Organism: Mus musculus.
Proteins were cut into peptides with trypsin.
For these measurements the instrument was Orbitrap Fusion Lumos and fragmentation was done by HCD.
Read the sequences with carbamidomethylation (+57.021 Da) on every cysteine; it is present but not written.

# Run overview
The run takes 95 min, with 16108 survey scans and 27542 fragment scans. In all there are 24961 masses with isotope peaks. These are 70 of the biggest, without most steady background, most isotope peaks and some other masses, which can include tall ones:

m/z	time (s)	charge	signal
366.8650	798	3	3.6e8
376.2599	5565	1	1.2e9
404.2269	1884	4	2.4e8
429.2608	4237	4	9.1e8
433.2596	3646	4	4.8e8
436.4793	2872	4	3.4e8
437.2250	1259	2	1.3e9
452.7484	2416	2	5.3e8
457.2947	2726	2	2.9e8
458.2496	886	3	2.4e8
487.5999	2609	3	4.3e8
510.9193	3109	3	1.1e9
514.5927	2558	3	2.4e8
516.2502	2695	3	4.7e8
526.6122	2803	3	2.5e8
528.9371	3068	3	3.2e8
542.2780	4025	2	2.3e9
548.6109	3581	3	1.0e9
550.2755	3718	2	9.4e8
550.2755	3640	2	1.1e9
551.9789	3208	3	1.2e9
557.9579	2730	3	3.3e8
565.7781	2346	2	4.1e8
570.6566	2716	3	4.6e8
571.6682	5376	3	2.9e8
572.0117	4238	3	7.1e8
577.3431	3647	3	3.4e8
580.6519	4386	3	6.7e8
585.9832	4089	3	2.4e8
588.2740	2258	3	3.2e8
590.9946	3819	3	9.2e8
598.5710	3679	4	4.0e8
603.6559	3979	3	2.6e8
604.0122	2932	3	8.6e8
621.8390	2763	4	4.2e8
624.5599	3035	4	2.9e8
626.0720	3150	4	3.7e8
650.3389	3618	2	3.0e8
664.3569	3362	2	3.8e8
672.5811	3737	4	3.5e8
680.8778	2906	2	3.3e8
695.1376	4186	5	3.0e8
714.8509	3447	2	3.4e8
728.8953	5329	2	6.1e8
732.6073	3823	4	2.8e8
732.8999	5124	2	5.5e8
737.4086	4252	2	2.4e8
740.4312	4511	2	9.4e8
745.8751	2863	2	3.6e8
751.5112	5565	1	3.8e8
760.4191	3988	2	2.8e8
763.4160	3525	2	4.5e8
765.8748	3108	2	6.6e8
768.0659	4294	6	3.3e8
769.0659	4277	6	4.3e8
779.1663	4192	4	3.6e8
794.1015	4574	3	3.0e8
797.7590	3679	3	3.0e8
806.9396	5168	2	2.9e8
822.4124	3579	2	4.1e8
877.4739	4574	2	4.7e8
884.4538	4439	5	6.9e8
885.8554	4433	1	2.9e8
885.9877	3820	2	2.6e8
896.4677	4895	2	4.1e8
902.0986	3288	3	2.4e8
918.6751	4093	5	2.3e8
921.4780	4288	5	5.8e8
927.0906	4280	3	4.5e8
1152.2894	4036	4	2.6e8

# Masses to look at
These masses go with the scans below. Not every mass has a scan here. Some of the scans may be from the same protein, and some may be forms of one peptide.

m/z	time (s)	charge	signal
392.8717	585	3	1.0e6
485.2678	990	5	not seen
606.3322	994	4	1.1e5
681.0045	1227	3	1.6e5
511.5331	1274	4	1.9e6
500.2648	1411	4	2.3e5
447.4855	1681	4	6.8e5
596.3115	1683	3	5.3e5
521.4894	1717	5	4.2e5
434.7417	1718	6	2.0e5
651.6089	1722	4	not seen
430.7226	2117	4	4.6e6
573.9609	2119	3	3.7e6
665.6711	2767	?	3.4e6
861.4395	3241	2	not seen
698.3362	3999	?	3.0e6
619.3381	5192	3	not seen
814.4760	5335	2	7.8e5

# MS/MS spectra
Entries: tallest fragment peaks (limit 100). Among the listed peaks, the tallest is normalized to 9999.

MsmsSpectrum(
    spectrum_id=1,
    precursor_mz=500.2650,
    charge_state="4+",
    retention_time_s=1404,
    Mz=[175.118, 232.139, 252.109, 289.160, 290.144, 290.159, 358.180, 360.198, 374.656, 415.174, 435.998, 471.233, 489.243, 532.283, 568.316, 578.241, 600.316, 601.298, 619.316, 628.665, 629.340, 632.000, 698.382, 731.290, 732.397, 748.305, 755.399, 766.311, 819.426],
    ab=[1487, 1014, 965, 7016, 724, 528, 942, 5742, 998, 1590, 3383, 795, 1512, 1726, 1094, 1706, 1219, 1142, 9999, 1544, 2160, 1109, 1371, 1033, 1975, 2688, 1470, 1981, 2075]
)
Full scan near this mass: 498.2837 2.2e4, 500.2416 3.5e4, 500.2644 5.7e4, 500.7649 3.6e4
Peak assignments: 175.118 y(1); 232.139 y(2); 289.160 y(3); 358.180 b(3); 360.198 y(4); 471.233 y(5)-18; 489.243 y(5); 568.316 b(5); 628.665 y(16)^3; 755.399 b(12)^2
First choice: NSRPLVK[GG]KVEEDEAGGR (prob. 0.50); NSRPLVKK[GG]VEEDEAGGR (prob. 0.50)
The doubt is over which residue is modified.
Source protein: Ubiquitin recognition factor in ER-associated degradation protein 1 (Ufd1, P70362)

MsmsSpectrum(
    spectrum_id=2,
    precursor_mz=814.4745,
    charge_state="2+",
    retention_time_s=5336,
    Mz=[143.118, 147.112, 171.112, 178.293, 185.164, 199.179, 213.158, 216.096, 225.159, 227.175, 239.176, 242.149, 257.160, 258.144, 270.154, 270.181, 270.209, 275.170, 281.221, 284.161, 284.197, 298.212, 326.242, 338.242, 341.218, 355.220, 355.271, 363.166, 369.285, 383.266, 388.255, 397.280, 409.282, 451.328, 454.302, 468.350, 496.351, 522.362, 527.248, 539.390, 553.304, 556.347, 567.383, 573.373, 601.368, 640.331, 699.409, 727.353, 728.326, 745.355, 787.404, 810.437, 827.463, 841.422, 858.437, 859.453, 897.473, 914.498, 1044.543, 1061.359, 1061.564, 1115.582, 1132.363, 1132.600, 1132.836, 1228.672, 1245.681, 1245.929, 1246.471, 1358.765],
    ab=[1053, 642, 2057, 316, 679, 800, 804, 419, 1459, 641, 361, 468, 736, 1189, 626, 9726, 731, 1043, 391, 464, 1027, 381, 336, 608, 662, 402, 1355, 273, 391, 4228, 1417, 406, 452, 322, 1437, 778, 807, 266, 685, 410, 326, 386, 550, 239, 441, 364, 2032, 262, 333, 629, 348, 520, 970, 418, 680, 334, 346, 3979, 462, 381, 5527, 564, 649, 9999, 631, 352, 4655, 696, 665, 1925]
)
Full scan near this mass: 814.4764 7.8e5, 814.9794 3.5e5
Peak assignments: none made
First choice: unknown

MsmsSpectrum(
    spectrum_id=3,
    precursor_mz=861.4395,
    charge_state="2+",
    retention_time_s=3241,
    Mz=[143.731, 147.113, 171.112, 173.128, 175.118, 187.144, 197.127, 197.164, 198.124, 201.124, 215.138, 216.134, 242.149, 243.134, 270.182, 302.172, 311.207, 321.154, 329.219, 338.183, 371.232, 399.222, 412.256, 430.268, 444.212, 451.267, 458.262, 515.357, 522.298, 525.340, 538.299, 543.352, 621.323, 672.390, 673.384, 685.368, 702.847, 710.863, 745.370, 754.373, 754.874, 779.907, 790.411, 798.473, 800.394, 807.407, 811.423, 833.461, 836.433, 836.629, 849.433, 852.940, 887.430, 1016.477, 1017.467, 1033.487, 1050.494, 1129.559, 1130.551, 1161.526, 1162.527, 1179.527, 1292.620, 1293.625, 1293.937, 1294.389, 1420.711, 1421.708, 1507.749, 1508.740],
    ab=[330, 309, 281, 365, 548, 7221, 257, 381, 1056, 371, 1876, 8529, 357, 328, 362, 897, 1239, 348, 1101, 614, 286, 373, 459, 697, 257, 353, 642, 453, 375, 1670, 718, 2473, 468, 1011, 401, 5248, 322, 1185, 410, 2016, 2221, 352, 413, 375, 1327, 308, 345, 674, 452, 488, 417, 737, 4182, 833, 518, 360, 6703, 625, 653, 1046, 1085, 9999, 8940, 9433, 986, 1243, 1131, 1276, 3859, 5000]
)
Peak assignments: 173.128 internal IS-28; 187.144 a(2); 197.127 b(2)-18; 198.124 internal SK-18; 201.124 internal IS; 215.138 b(2); 216.134 internal SK; 243.134 internal LE; 302.172 b(3); 311.207 internal ISK-18; 321.154 y(2)-17; 329.219 internal ISK; 338.183 y(2); 371.232 internal KLE; 412.256 b(4)-18; 430.268 b(4); 444.212 y(7)^2; 451.267 y(3); 458.262 internal SKLE; 515.357 a(5); 525.340 b(5)-18; 538.299 y(4); 543.352 b(5); 672.390 b(6); 685.368 y(5); 710.863 y(11)^2; 745.370 y(12)-18^2; 754.373 y(12)^2; 754.874 y(12)^2 iso1; 800.394 y(6); 852.940 parent-17^2; 887.430 y(7); 1050.494 y(8); 1161.526 y(9)-18; 1162.527 y(9)-18 iso1; 1179.527 y(9); 1292.620 y(10); 1293.625 y(10) iso1; 1420.711 y(11); 1421.708 y(11) iso1; 1507.749 y(12); 1508.740 y(12) iso1
First choice: TISKLEYSDFSIRY (prob. 0.99)
Source protein: Acylphosphatase-2 (Acyp2, P56375)

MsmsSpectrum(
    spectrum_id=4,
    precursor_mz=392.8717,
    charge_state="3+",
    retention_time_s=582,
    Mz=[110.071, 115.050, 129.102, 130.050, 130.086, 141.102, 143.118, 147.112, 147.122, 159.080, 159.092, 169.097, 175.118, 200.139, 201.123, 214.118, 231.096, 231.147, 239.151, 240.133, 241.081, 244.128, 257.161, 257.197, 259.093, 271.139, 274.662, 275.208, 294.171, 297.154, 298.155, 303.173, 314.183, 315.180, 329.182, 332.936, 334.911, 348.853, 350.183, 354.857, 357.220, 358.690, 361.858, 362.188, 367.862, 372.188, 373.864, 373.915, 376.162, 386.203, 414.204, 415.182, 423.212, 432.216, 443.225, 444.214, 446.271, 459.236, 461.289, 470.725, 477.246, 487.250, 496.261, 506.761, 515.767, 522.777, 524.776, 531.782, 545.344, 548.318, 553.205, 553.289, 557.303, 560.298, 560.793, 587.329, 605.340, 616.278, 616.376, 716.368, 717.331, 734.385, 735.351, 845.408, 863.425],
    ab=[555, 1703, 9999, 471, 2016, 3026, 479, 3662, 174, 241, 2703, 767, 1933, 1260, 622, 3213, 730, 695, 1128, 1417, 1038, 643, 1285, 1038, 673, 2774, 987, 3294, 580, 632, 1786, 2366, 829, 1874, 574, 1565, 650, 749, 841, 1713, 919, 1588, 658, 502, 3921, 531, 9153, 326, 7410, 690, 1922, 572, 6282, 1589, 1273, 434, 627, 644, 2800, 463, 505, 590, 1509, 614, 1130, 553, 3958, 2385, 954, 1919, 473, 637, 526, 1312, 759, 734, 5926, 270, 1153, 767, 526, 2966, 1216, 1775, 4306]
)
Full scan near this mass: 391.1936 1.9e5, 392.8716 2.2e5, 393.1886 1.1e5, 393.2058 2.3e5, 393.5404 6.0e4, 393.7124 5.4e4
Peak assignments: 129.102 y(1)-18; 130.086 y(1)-17; 147.112 y(1); 159.092 imm. W; 231.147 y(3)^2; 257.197 y(2)-18; 274.662 y(4)^2; 275.208 y(2); 294.171 y(5)-18^2; 297.154 b(2)-17; 303.173 y(5)^2; 314.183 b(2); 358.690 y(6)-18^2; 423.212 y(7)-18^2; 432.216 y(7)^2; 443.225 b(3); 459.236 internal GSWK; 461.289 y(3); 548.318 y(4); 553.289 y(8)^2; 587.329 y(5)-18; 605.340 y(5); 716.368 y(6)-18; 734.385 y(6); 845.408 y(7)-18; 863.425 y(7)
First choice: AK[GG]EEGSWKK (prob. 0.99)
Source protein: Sodium/potassium-transporting ATPase subunit beta-1 (Atp1b1, P14094)

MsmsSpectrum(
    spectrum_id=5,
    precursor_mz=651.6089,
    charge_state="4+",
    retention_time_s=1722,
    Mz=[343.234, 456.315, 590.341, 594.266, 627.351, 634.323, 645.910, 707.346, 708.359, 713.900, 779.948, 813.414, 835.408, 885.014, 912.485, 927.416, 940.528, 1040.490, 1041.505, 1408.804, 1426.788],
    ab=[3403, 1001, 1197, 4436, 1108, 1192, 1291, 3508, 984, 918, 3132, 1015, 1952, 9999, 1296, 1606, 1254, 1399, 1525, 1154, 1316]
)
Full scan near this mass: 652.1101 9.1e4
Peak assignments: 343.234 y(3); 456.315 y(4); 590.341 y(15)^3; 594.266 b(6); 707.346 b(7); 779.948 y(13)^2; 835.408 b(8); 885.014 y(15)^2; 940.528 y(16)-17^2
First choice: GQHAAEIQPLAQSHATK[GG]HKIPVK (prob. 0.55); GQHAAEIQPLAQSHATKHK[GG]IPVK (prob. 0.35)
The doubt is over which residue is modified.
Source protein: Myoglobin (Mb, P04247)

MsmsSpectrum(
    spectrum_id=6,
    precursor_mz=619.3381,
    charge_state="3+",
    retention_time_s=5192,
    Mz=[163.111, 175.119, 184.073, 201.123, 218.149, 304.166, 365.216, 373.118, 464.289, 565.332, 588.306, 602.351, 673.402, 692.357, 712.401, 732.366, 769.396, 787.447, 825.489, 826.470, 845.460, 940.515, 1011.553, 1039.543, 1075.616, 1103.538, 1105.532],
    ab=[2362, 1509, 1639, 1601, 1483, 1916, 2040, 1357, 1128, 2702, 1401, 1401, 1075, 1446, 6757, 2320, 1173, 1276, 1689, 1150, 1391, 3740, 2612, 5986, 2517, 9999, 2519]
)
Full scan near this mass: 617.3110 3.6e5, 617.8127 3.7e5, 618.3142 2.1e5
Peak assignments: 201.123 y(2)-17; 218.149 y(2); 304.166 b(2); 365.216 y(3); 464.289 y(4); 565.332 y(5); 712.401 y(6); 732.366 b(7); 825.489 y(7); 845.460 b(8); 940.515 y(8); 1011.553 y(9)
First choice: IW[Trp->Kynurenin]ISNGGLADIFTVFAK (prob. 0.90)
Source protein: Very long-chain specific acyl-CoA dehydrogenase, mitochondrial (Acadvl, P50544)

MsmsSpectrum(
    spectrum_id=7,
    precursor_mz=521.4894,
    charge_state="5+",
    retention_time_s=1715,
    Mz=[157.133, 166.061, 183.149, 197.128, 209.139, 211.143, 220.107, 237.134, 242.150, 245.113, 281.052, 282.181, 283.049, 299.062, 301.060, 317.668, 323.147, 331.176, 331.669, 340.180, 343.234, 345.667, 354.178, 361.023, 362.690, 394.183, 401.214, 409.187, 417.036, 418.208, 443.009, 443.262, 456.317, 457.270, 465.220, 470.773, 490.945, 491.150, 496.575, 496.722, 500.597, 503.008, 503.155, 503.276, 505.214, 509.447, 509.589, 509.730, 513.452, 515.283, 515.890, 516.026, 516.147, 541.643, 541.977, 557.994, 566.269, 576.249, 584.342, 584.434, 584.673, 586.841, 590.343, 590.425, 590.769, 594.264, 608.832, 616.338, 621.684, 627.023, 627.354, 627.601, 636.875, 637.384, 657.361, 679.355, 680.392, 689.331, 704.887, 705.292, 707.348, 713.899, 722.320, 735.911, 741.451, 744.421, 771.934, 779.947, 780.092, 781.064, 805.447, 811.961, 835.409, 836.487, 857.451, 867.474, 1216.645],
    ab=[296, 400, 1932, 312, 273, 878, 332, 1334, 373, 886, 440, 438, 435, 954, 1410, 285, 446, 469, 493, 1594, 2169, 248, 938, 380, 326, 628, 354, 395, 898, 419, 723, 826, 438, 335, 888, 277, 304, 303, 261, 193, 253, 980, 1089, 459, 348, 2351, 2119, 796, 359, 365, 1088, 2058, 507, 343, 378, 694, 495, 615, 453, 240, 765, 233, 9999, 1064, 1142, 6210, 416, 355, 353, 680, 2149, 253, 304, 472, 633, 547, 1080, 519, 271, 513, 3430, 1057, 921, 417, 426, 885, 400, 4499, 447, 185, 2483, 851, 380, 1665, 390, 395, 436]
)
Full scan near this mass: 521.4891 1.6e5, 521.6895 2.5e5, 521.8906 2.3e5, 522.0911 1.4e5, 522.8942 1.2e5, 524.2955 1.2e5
Peak assignments: 183.149 internal PL-28; 197.128 internal PV; 211.143 internal PL; 242.150 internal IQ; 282.181 internal PLA; 323.147 b(3); 343.234 y(3); 345.667 b(7)-17^2; 354.178 b(7)^2; 394.183 b(4); 418.208 b(8)^2; 456.317 y(4); 465.220 b(5); 557.994 y(14)^3; 566.269 a(6); 576.249 b(6)-18; 590.343 y(15)^3; 594.264 b(6); 636.875 y(10)^2; 679.355 a(7); 680.392 y(11)^2; 689.331 b(7)-18; 707.348 b(7); 735.911 y(12)-17^2; 744.421 y(12)^2; 779.947 y(13)^2; 835.409 b(8); 836.487 y(14)^2
First choice: GQHAAEIQPLAQSHATK[GG]HKIPVK (prob. 0.55); GQHAAEIQPLAQSHATKHK[GG]IPVK (prob. 0.40)
The doubt is over which residue is modified.
Source protein: Myoglobin (Mb, P04247)

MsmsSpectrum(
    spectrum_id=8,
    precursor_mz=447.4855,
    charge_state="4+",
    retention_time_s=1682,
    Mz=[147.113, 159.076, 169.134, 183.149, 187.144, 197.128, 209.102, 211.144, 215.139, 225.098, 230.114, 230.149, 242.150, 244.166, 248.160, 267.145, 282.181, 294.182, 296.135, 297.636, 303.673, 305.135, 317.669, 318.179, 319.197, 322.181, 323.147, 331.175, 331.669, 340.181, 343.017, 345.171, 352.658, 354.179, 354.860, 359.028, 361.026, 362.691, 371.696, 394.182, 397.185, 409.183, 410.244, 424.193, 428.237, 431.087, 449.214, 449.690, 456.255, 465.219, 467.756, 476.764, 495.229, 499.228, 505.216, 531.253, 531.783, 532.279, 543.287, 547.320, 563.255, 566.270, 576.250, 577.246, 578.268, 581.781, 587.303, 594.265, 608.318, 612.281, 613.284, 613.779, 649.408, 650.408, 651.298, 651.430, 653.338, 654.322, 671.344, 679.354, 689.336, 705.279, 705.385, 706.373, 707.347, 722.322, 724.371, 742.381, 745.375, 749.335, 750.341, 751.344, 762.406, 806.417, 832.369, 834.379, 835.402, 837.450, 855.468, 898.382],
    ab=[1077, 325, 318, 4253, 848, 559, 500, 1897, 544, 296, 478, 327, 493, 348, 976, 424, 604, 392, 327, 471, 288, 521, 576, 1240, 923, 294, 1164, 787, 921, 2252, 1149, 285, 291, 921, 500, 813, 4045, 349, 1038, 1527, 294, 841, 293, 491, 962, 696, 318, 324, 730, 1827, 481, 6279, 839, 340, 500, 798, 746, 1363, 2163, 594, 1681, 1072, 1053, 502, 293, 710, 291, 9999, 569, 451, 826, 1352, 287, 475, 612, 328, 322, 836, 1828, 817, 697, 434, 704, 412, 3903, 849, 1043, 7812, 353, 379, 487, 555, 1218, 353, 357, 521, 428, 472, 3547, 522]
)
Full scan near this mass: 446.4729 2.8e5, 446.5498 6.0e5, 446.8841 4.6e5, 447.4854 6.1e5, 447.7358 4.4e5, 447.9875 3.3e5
Peak assignments: 147.113 y(1); 183.149 internal PL-28; 209.102 internal HA; 211.144 internal PL; 225.098 internal SH; 230.149 y(2)-18; 242.150 internal IQ; 248.160 y(2); 282.181 internal PLA; 296.135 internal SHA; 297.636 b(6)^2; 305.135 b(3)-18; 318.179 y(9)^3; 319.197 y(3); 323.147 b(3); 345.171 b(7)-18^2; 354.179 b(7)^2; 362.691 y(7)-18^2; 371.696 y(7)^2; 394.182 b(4); 397.185 internal SHAT; 409.183 internal HAAE; 424.193 internal AQSH; 428.237 y(8)^2; 456.255 y(4); 465.219 b(5); 467.756 y(9)-18^2; 476.764 y(9)^2; 531.783 y(10)-18^2; 532.279 y(10)-17^2; 543.287 y(5); 566.270 a(6); 576.250 b(6)-18; 594.265 b(6); 653.338 y(6)-18; 654.322 y(6)-17; 671.344 y(6); 679.354 a(7); 689.336 b(7)-18; 707.347 b(7); 724.371 y(7)-18; 742.381 y(7); 835.402 b(8); 837.450 y(8)-18; 855.468 y(8)
First choice: GQHAAEIQPLAQSHATK (prob. 0.99)
Source protein: Myoglobin (Mb, P04247)

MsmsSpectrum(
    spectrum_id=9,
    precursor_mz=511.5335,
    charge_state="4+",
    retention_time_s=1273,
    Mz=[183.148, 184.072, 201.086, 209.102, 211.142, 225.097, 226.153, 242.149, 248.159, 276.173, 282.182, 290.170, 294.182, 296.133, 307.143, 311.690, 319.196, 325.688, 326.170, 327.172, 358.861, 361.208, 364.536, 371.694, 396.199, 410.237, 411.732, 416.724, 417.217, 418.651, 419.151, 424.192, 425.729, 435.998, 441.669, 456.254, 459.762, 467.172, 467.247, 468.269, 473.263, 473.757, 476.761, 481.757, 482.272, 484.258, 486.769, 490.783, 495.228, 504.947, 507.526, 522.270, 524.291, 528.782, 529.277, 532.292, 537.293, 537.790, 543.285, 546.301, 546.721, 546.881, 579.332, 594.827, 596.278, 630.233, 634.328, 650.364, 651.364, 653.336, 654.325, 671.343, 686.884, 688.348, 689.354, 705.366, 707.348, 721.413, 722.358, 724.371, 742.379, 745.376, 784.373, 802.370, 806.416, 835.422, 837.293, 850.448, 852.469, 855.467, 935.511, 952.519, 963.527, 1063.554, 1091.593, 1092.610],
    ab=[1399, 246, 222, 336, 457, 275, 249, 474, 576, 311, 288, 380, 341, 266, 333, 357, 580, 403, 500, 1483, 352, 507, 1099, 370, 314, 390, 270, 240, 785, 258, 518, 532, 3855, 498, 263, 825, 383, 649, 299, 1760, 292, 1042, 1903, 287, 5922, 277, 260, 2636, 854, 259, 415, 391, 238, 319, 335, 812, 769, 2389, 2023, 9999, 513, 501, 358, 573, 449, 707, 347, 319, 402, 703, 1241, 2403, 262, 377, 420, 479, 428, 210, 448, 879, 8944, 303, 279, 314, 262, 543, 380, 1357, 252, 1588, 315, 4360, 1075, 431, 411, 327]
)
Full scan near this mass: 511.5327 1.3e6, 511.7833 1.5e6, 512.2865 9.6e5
Relative to scan 8, the neutral mass is about 256.19 Da heavier. Recurring here: that scan's y(3), y(4), y(5), y(6), y(7), y(7)^2, y(8) and y(9)^2. Moved by the same mass, divided by the ion's charge: scan 8's b(3) to 579.332 (b(5) here), b(4) to 650.364 (b(6) here), b(5) to 721.413 (b(7) here), b(6) to 850.448 (b(8) here), b(6)^2 to 425.729 (b(8)^2 here).
Peak assignments: 183.148 internal PL-28; 201.086 internal AE; 209.102 internal HA; 211.142 internal PL; 225.097 internal SH; 242.149 internal IQ; 248.159 y(2); 282.182 internal PLA; 290.170 b(5)^2; 296.133 internal SHA; 319.196 y(3); 325.688 b(6)^2; 327.172 y(6)-18^2; 361.208 b(7)^2; 364.536 b(10)^3; 371.694 y(7)^2; 410.237 internal QPLA; 416.724 b(8)-18^2; 417.217 b(8)-17^2; 424.192 internal AQSH; 425.729 b(8)^2; 456.254 y(4); 473.263 b(9)-18^2; 473.757 b(9)-17^2; 476.761 y(9)^2; 482.272 b(9)^2; 537.293 b(10)-18^2; 537.790 b(10)-17^2; 543.285 y(5); 546.301 b(10)^2; 579.332 b(5); 594.827 b(11)^2; 634.328 internal PLAQSH; 650.364 b(6); 651.364 b(12)^2; 653.336 y(6)-18; 654.325 y(6)-17; 671.343 y(6); 686.884 b(13)^2; 721.413 b(7); 724.371 y(7)-18; 742.379 y(7); 850.448 b(8); 855.467 y(8); 952.519 y(9); 963.527 b(9); 1063.554 y(10)-17; 1091.593 b(10)
First choice: KKGQHAAEIQPLAQSHATK (prob. 0.99)
Source protein: Myoglobin (Mb, P04247)

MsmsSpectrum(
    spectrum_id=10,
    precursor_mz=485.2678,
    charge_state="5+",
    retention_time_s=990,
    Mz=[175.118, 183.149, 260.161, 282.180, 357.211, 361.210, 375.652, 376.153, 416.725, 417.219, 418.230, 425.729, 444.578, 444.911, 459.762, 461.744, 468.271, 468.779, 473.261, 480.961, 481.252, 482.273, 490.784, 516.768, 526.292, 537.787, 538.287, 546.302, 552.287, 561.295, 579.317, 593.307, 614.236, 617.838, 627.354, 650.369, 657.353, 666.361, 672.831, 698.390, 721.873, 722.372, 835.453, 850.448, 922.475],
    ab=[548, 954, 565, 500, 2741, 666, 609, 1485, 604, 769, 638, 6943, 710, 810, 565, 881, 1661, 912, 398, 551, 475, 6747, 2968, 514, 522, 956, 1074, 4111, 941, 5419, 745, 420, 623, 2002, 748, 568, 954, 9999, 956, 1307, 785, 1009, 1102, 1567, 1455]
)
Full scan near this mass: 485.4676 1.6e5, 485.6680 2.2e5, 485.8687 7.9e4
Relative to scan 9, this peptide measures about 379.20 Da heavier. Recurring here: that scan's b(6), b(7)^2, b(8), b(8)^2, b(9)^2 and b(10)^2. Shifted by that mass, divided by the ion's charge: that scan's y(2) to 627.354 (y(4) here), y(3) to 698.390 (y(5) here), y(4) to 835.453 (y(6) here), y(5) to 922.475 (y(7) here), y(7)^2 to 561.295 (y(9)^2 here).
Peak assignments: 282.180 internal PLA; 361.210 b(7)^2; 416.725 b(8)-18^2; 417.219 b(8)-17^2; 418.230 y(6)^2; 425.729 b(8)^2; 444.578 y(11)^3; 444.911 y(11)^3 iso1; 461.744 y(7)^2; 473.261 b(9)-18^2; 481.252 internal TK[GG]H; 482.273 b(9)^2; 516.768 y(8)-18^2; 537.787 b(10)-17^2; 538.287 b(10)-17^2 iso1; 546.302 b(10)^2; 552.287 y(9)-18^2; 561.295 y(9)^2; 617.838 y(10)^2; 627.354 y(4); 650.369 b(6); 657.353 y(11)-18^2; 666.361 y(11)^2; 698.390 y(5); 721.873 y(12)-17^2; 722.372 y(12)-17^2 iso1; 835.453 y(6); 850.448 b(8); 922.475 y(7)
First choice: KKGQHAAEIQPLAQSHATK[GG]HK (prob. 0.75); KKGQHAAEIQPLAQSHATKHK[GG] (prob. 0.25)
The doubt is over which residue is modified.
Source protein: Myoglobin (Mb, P04247)

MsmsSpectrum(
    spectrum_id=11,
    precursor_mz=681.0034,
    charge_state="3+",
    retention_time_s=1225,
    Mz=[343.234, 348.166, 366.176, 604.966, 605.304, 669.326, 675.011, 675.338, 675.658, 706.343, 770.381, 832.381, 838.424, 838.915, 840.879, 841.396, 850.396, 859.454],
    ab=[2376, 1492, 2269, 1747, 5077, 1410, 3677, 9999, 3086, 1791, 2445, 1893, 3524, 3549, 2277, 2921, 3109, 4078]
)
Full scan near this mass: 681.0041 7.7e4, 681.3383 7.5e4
Peak assignments: none made
First choice: unassigned

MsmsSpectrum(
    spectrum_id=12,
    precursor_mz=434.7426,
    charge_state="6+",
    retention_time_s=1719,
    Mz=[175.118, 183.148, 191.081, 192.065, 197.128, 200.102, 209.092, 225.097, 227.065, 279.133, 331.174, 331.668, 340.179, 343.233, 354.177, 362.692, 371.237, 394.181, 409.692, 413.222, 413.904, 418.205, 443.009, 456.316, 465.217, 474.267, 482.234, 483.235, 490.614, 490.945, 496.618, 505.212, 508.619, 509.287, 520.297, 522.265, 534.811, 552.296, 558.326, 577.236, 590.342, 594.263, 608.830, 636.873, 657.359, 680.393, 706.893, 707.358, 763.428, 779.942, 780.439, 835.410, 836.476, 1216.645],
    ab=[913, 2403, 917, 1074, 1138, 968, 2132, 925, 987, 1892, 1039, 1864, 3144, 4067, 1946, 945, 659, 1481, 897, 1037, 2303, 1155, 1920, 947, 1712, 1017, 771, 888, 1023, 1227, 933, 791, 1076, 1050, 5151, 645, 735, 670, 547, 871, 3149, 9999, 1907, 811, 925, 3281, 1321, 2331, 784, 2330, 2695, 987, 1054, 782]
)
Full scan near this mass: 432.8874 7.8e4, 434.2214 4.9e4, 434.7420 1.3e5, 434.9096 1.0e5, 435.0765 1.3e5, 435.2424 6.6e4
Relative to scan 8, the neutral mass is about 816.50 Da heavier. Shared peaks include that scan's b(4), b(5), b(6), b(7)^2 and b(8). Shifted by that mass, divided by the ion's charge: scan 8's y(7)^2 to 779.942 (y(13)^2 here), y(8)^2 to 836.476 (y(14)^2 here), y(9)^3 to 590.342 (y(15)^3 here).
Peak assignments: 197.128 internal PV; 200.102 internal AQ; 225.097 internal SH; 343.233 y(3); 354.177 b(7)^2; 394.181 b(4); 409.692 b(8)-17^2; 418.205 b(8)^2; 456.316 y(4); 465.217 b(5); 496.618 y(12)^3; 520.297 y(13)^3; 577.236 b(6)-17; 590.342 y(15)^3; 594.263 b(6); 636.873 y(10)^2; 680.393 y(11)^2; 779.942 y(13)^2; 780.439 y(13)^2 iso1; 835.410 b(8); 836.476 y(14)^2
First choice: GQHAAEIQPLAQSHATKHK[GG]IPVK (prob. 0.50); GQHAAEIQPLAQSHATK[GG]HKIPVK (prob. 0.50)
The doubt is over which residue is modified.
Source protein: Myoglobin (Mb, P04247)

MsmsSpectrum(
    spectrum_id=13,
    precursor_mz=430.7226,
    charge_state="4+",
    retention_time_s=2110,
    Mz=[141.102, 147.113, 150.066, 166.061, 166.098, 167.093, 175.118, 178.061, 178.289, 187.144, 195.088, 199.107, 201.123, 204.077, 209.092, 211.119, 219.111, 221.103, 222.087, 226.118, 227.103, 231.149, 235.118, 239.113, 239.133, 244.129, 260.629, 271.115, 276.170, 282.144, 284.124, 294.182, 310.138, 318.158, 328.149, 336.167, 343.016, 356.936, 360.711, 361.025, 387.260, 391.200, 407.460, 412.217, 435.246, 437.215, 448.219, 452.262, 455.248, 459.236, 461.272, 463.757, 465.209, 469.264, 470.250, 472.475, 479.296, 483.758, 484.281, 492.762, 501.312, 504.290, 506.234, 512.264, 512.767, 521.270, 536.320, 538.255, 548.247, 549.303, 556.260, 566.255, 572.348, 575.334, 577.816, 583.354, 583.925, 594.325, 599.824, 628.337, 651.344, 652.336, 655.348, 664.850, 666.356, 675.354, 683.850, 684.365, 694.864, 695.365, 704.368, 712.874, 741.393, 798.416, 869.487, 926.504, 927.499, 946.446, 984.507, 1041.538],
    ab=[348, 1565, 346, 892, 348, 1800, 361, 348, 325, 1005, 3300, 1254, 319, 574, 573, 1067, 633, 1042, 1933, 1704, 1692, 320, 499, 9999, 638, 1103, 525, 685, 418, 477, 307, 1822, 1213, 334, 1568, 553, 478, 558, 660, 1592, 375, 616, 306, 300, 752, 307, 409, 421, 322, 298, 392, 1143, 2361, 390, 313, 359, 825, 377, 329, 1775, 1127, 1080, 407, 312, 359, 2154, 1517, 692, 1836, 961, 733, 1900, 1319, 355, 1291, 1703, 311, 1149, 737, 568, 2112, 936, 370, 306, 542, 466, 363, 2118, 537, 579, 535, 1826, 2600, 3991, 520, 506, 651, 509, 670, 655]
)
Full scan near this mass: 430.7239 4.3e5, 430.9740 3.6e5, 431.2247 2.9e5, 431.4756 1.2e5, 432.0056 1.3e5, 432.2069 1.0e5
Peak assignments: 147.113 y(1); 199.107 internal PE-28; 209.092 internal PE-18; 211.119 a(2); 221.103 b(2)-18; 227.103 internal PE; 235.118 internal HP; 239.113 b(2); 244.129 internal DK; 276.170 y(2)-18; 294.182 y(2); 310.138 internal PET-18; 318.158 b(3)-18; 328.149 internal PET; 336.167 b(3); 391.200 y(5)-17^2; 437.215 a(4); 455.248 y(6)-17^2; 463.757 y(6)^2; 465.209 b(4); 512.264 y(7)-18^2; 512.767 y(7)-18^2 iso1; 521.270 y(7)^2; 536.320 y(3); 548.247 b(5)-18; 556.260 internal PETLD; 566.255 b(5); 577.816 y(8)^2; 628.337 y(9)^2; 651.344 y(4); 683.850 y(10)-18^2; 741.393 y(11)^2; 798.416 y(5); 926.504 y(6); 1041.538 y(7)
First choice: THPETLDKFDK[GG]FK (prob. 0.99)
Source protein: Myoglobin (Mb, P04247)

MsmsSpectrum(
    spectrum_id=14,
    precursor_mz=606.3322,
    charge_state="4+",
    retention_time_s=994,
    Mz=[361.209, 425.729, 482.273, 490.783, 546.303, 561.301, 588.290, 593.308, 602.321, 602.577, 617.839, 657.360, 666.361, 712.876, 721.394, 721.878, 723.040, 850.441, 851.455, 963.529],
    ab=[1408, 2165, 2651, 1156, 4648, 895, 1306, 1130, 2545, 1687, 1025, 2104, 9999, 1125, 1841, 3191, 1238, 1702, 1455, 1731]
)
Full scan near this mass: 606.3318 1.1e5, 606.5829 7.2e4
Relative to scan 9, the neutral mass is about 379.19 Da heavier. The peaks in common include scan 9's b(7)^2, b(8), b(8)^2, b(9), b(9)^2 and b(10)^2. Moved by the same mass, divided by the ion's charge: scan 9's y(7)^2 to 561.301 (y(9)^2 here), y(9)^2 to 666.361 (y(11)^2 here).
Peak assignments: 361.209 b(7)^2; 425.729 b(8)^2; 482.273 b(9)^2; 546.303 b(10)^2; 561.301 y(9)^2; 617.839 y(10)^2; 657.360 y(11)-18^2; 666.361 y(11)^2; 721.394 y(12)-18^2; 721.878 y(12)-17^2; 850.441 b(8); 851.455 y(14)^2; 963.529 b(9)
First choice: KKGQHAAEIQPLAQSHATK[GG]HK (prob. 0.75); KKGQHAAEIQPLAQSHATKHK[GG] (prob. 0.15)
The doubt is over which residue is modified.
Source protein: Myoglobin (Mb, P04247)

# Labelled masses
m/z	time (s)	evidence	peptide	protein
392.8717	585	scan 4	AK[GG]EEGSWKK	Atp1b1
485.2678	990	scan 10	KKGQHAAEIQPLAQSHATK[GG]HK (site uncertain)	Mb
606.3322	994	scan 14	KKGQHAAEIQPLAQSHATK[GG]HK (site uncertain)	Mb
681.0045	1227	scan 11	not assigned	-
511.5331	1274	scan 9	KKGQHAAEIQPLAQSHATK	Mb
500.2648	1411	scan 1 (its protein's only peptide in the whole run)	NSRPLVK[GG]KVEEDEAGGR (site uncertain)	Ufd1 (rests on one peptide)
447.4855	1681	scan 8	GQHAAEIQPLAQSHATK	Mb
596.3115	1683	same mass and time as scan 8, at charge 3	GQHAAEIQPLAQSHATK	Mb
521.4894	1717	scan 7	GQHAAEIQPLAQSHATK[GG]HKIPVK (site uncertain)	Mb
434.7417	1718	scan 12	GQHAAEIQPLAQSHATKHK[GG]IPVK (site uncertain)	Mb
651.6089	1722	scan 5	GQHAAEIQPLAQSHATK[GG]HKIPVK (site uncertain)	Mb
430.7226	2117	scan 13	THPETLDKFDK[GG]FK	Mb
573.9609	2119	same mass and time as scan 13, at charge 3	THPETLDKFDK[GG]FK	Mb
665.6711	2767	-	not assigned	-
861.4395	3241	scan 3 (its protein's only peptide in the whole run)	TISKLEYSDFSIRY	Acyp2 (rests on one peptide)
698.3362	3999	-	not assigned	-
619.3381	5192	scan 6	IW[Trp->Kynurenin]ISNGGLADIFTVFAK	Acadvl
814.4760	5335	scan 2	not assigned	-

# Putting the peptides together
- Scans 5, 7, 8, 9, 10, 12, 13 and 14: 5 peptides of Myoglobin (Mb, P04247). These scans cover residues 36-48 and 79-103 of its 154 residues.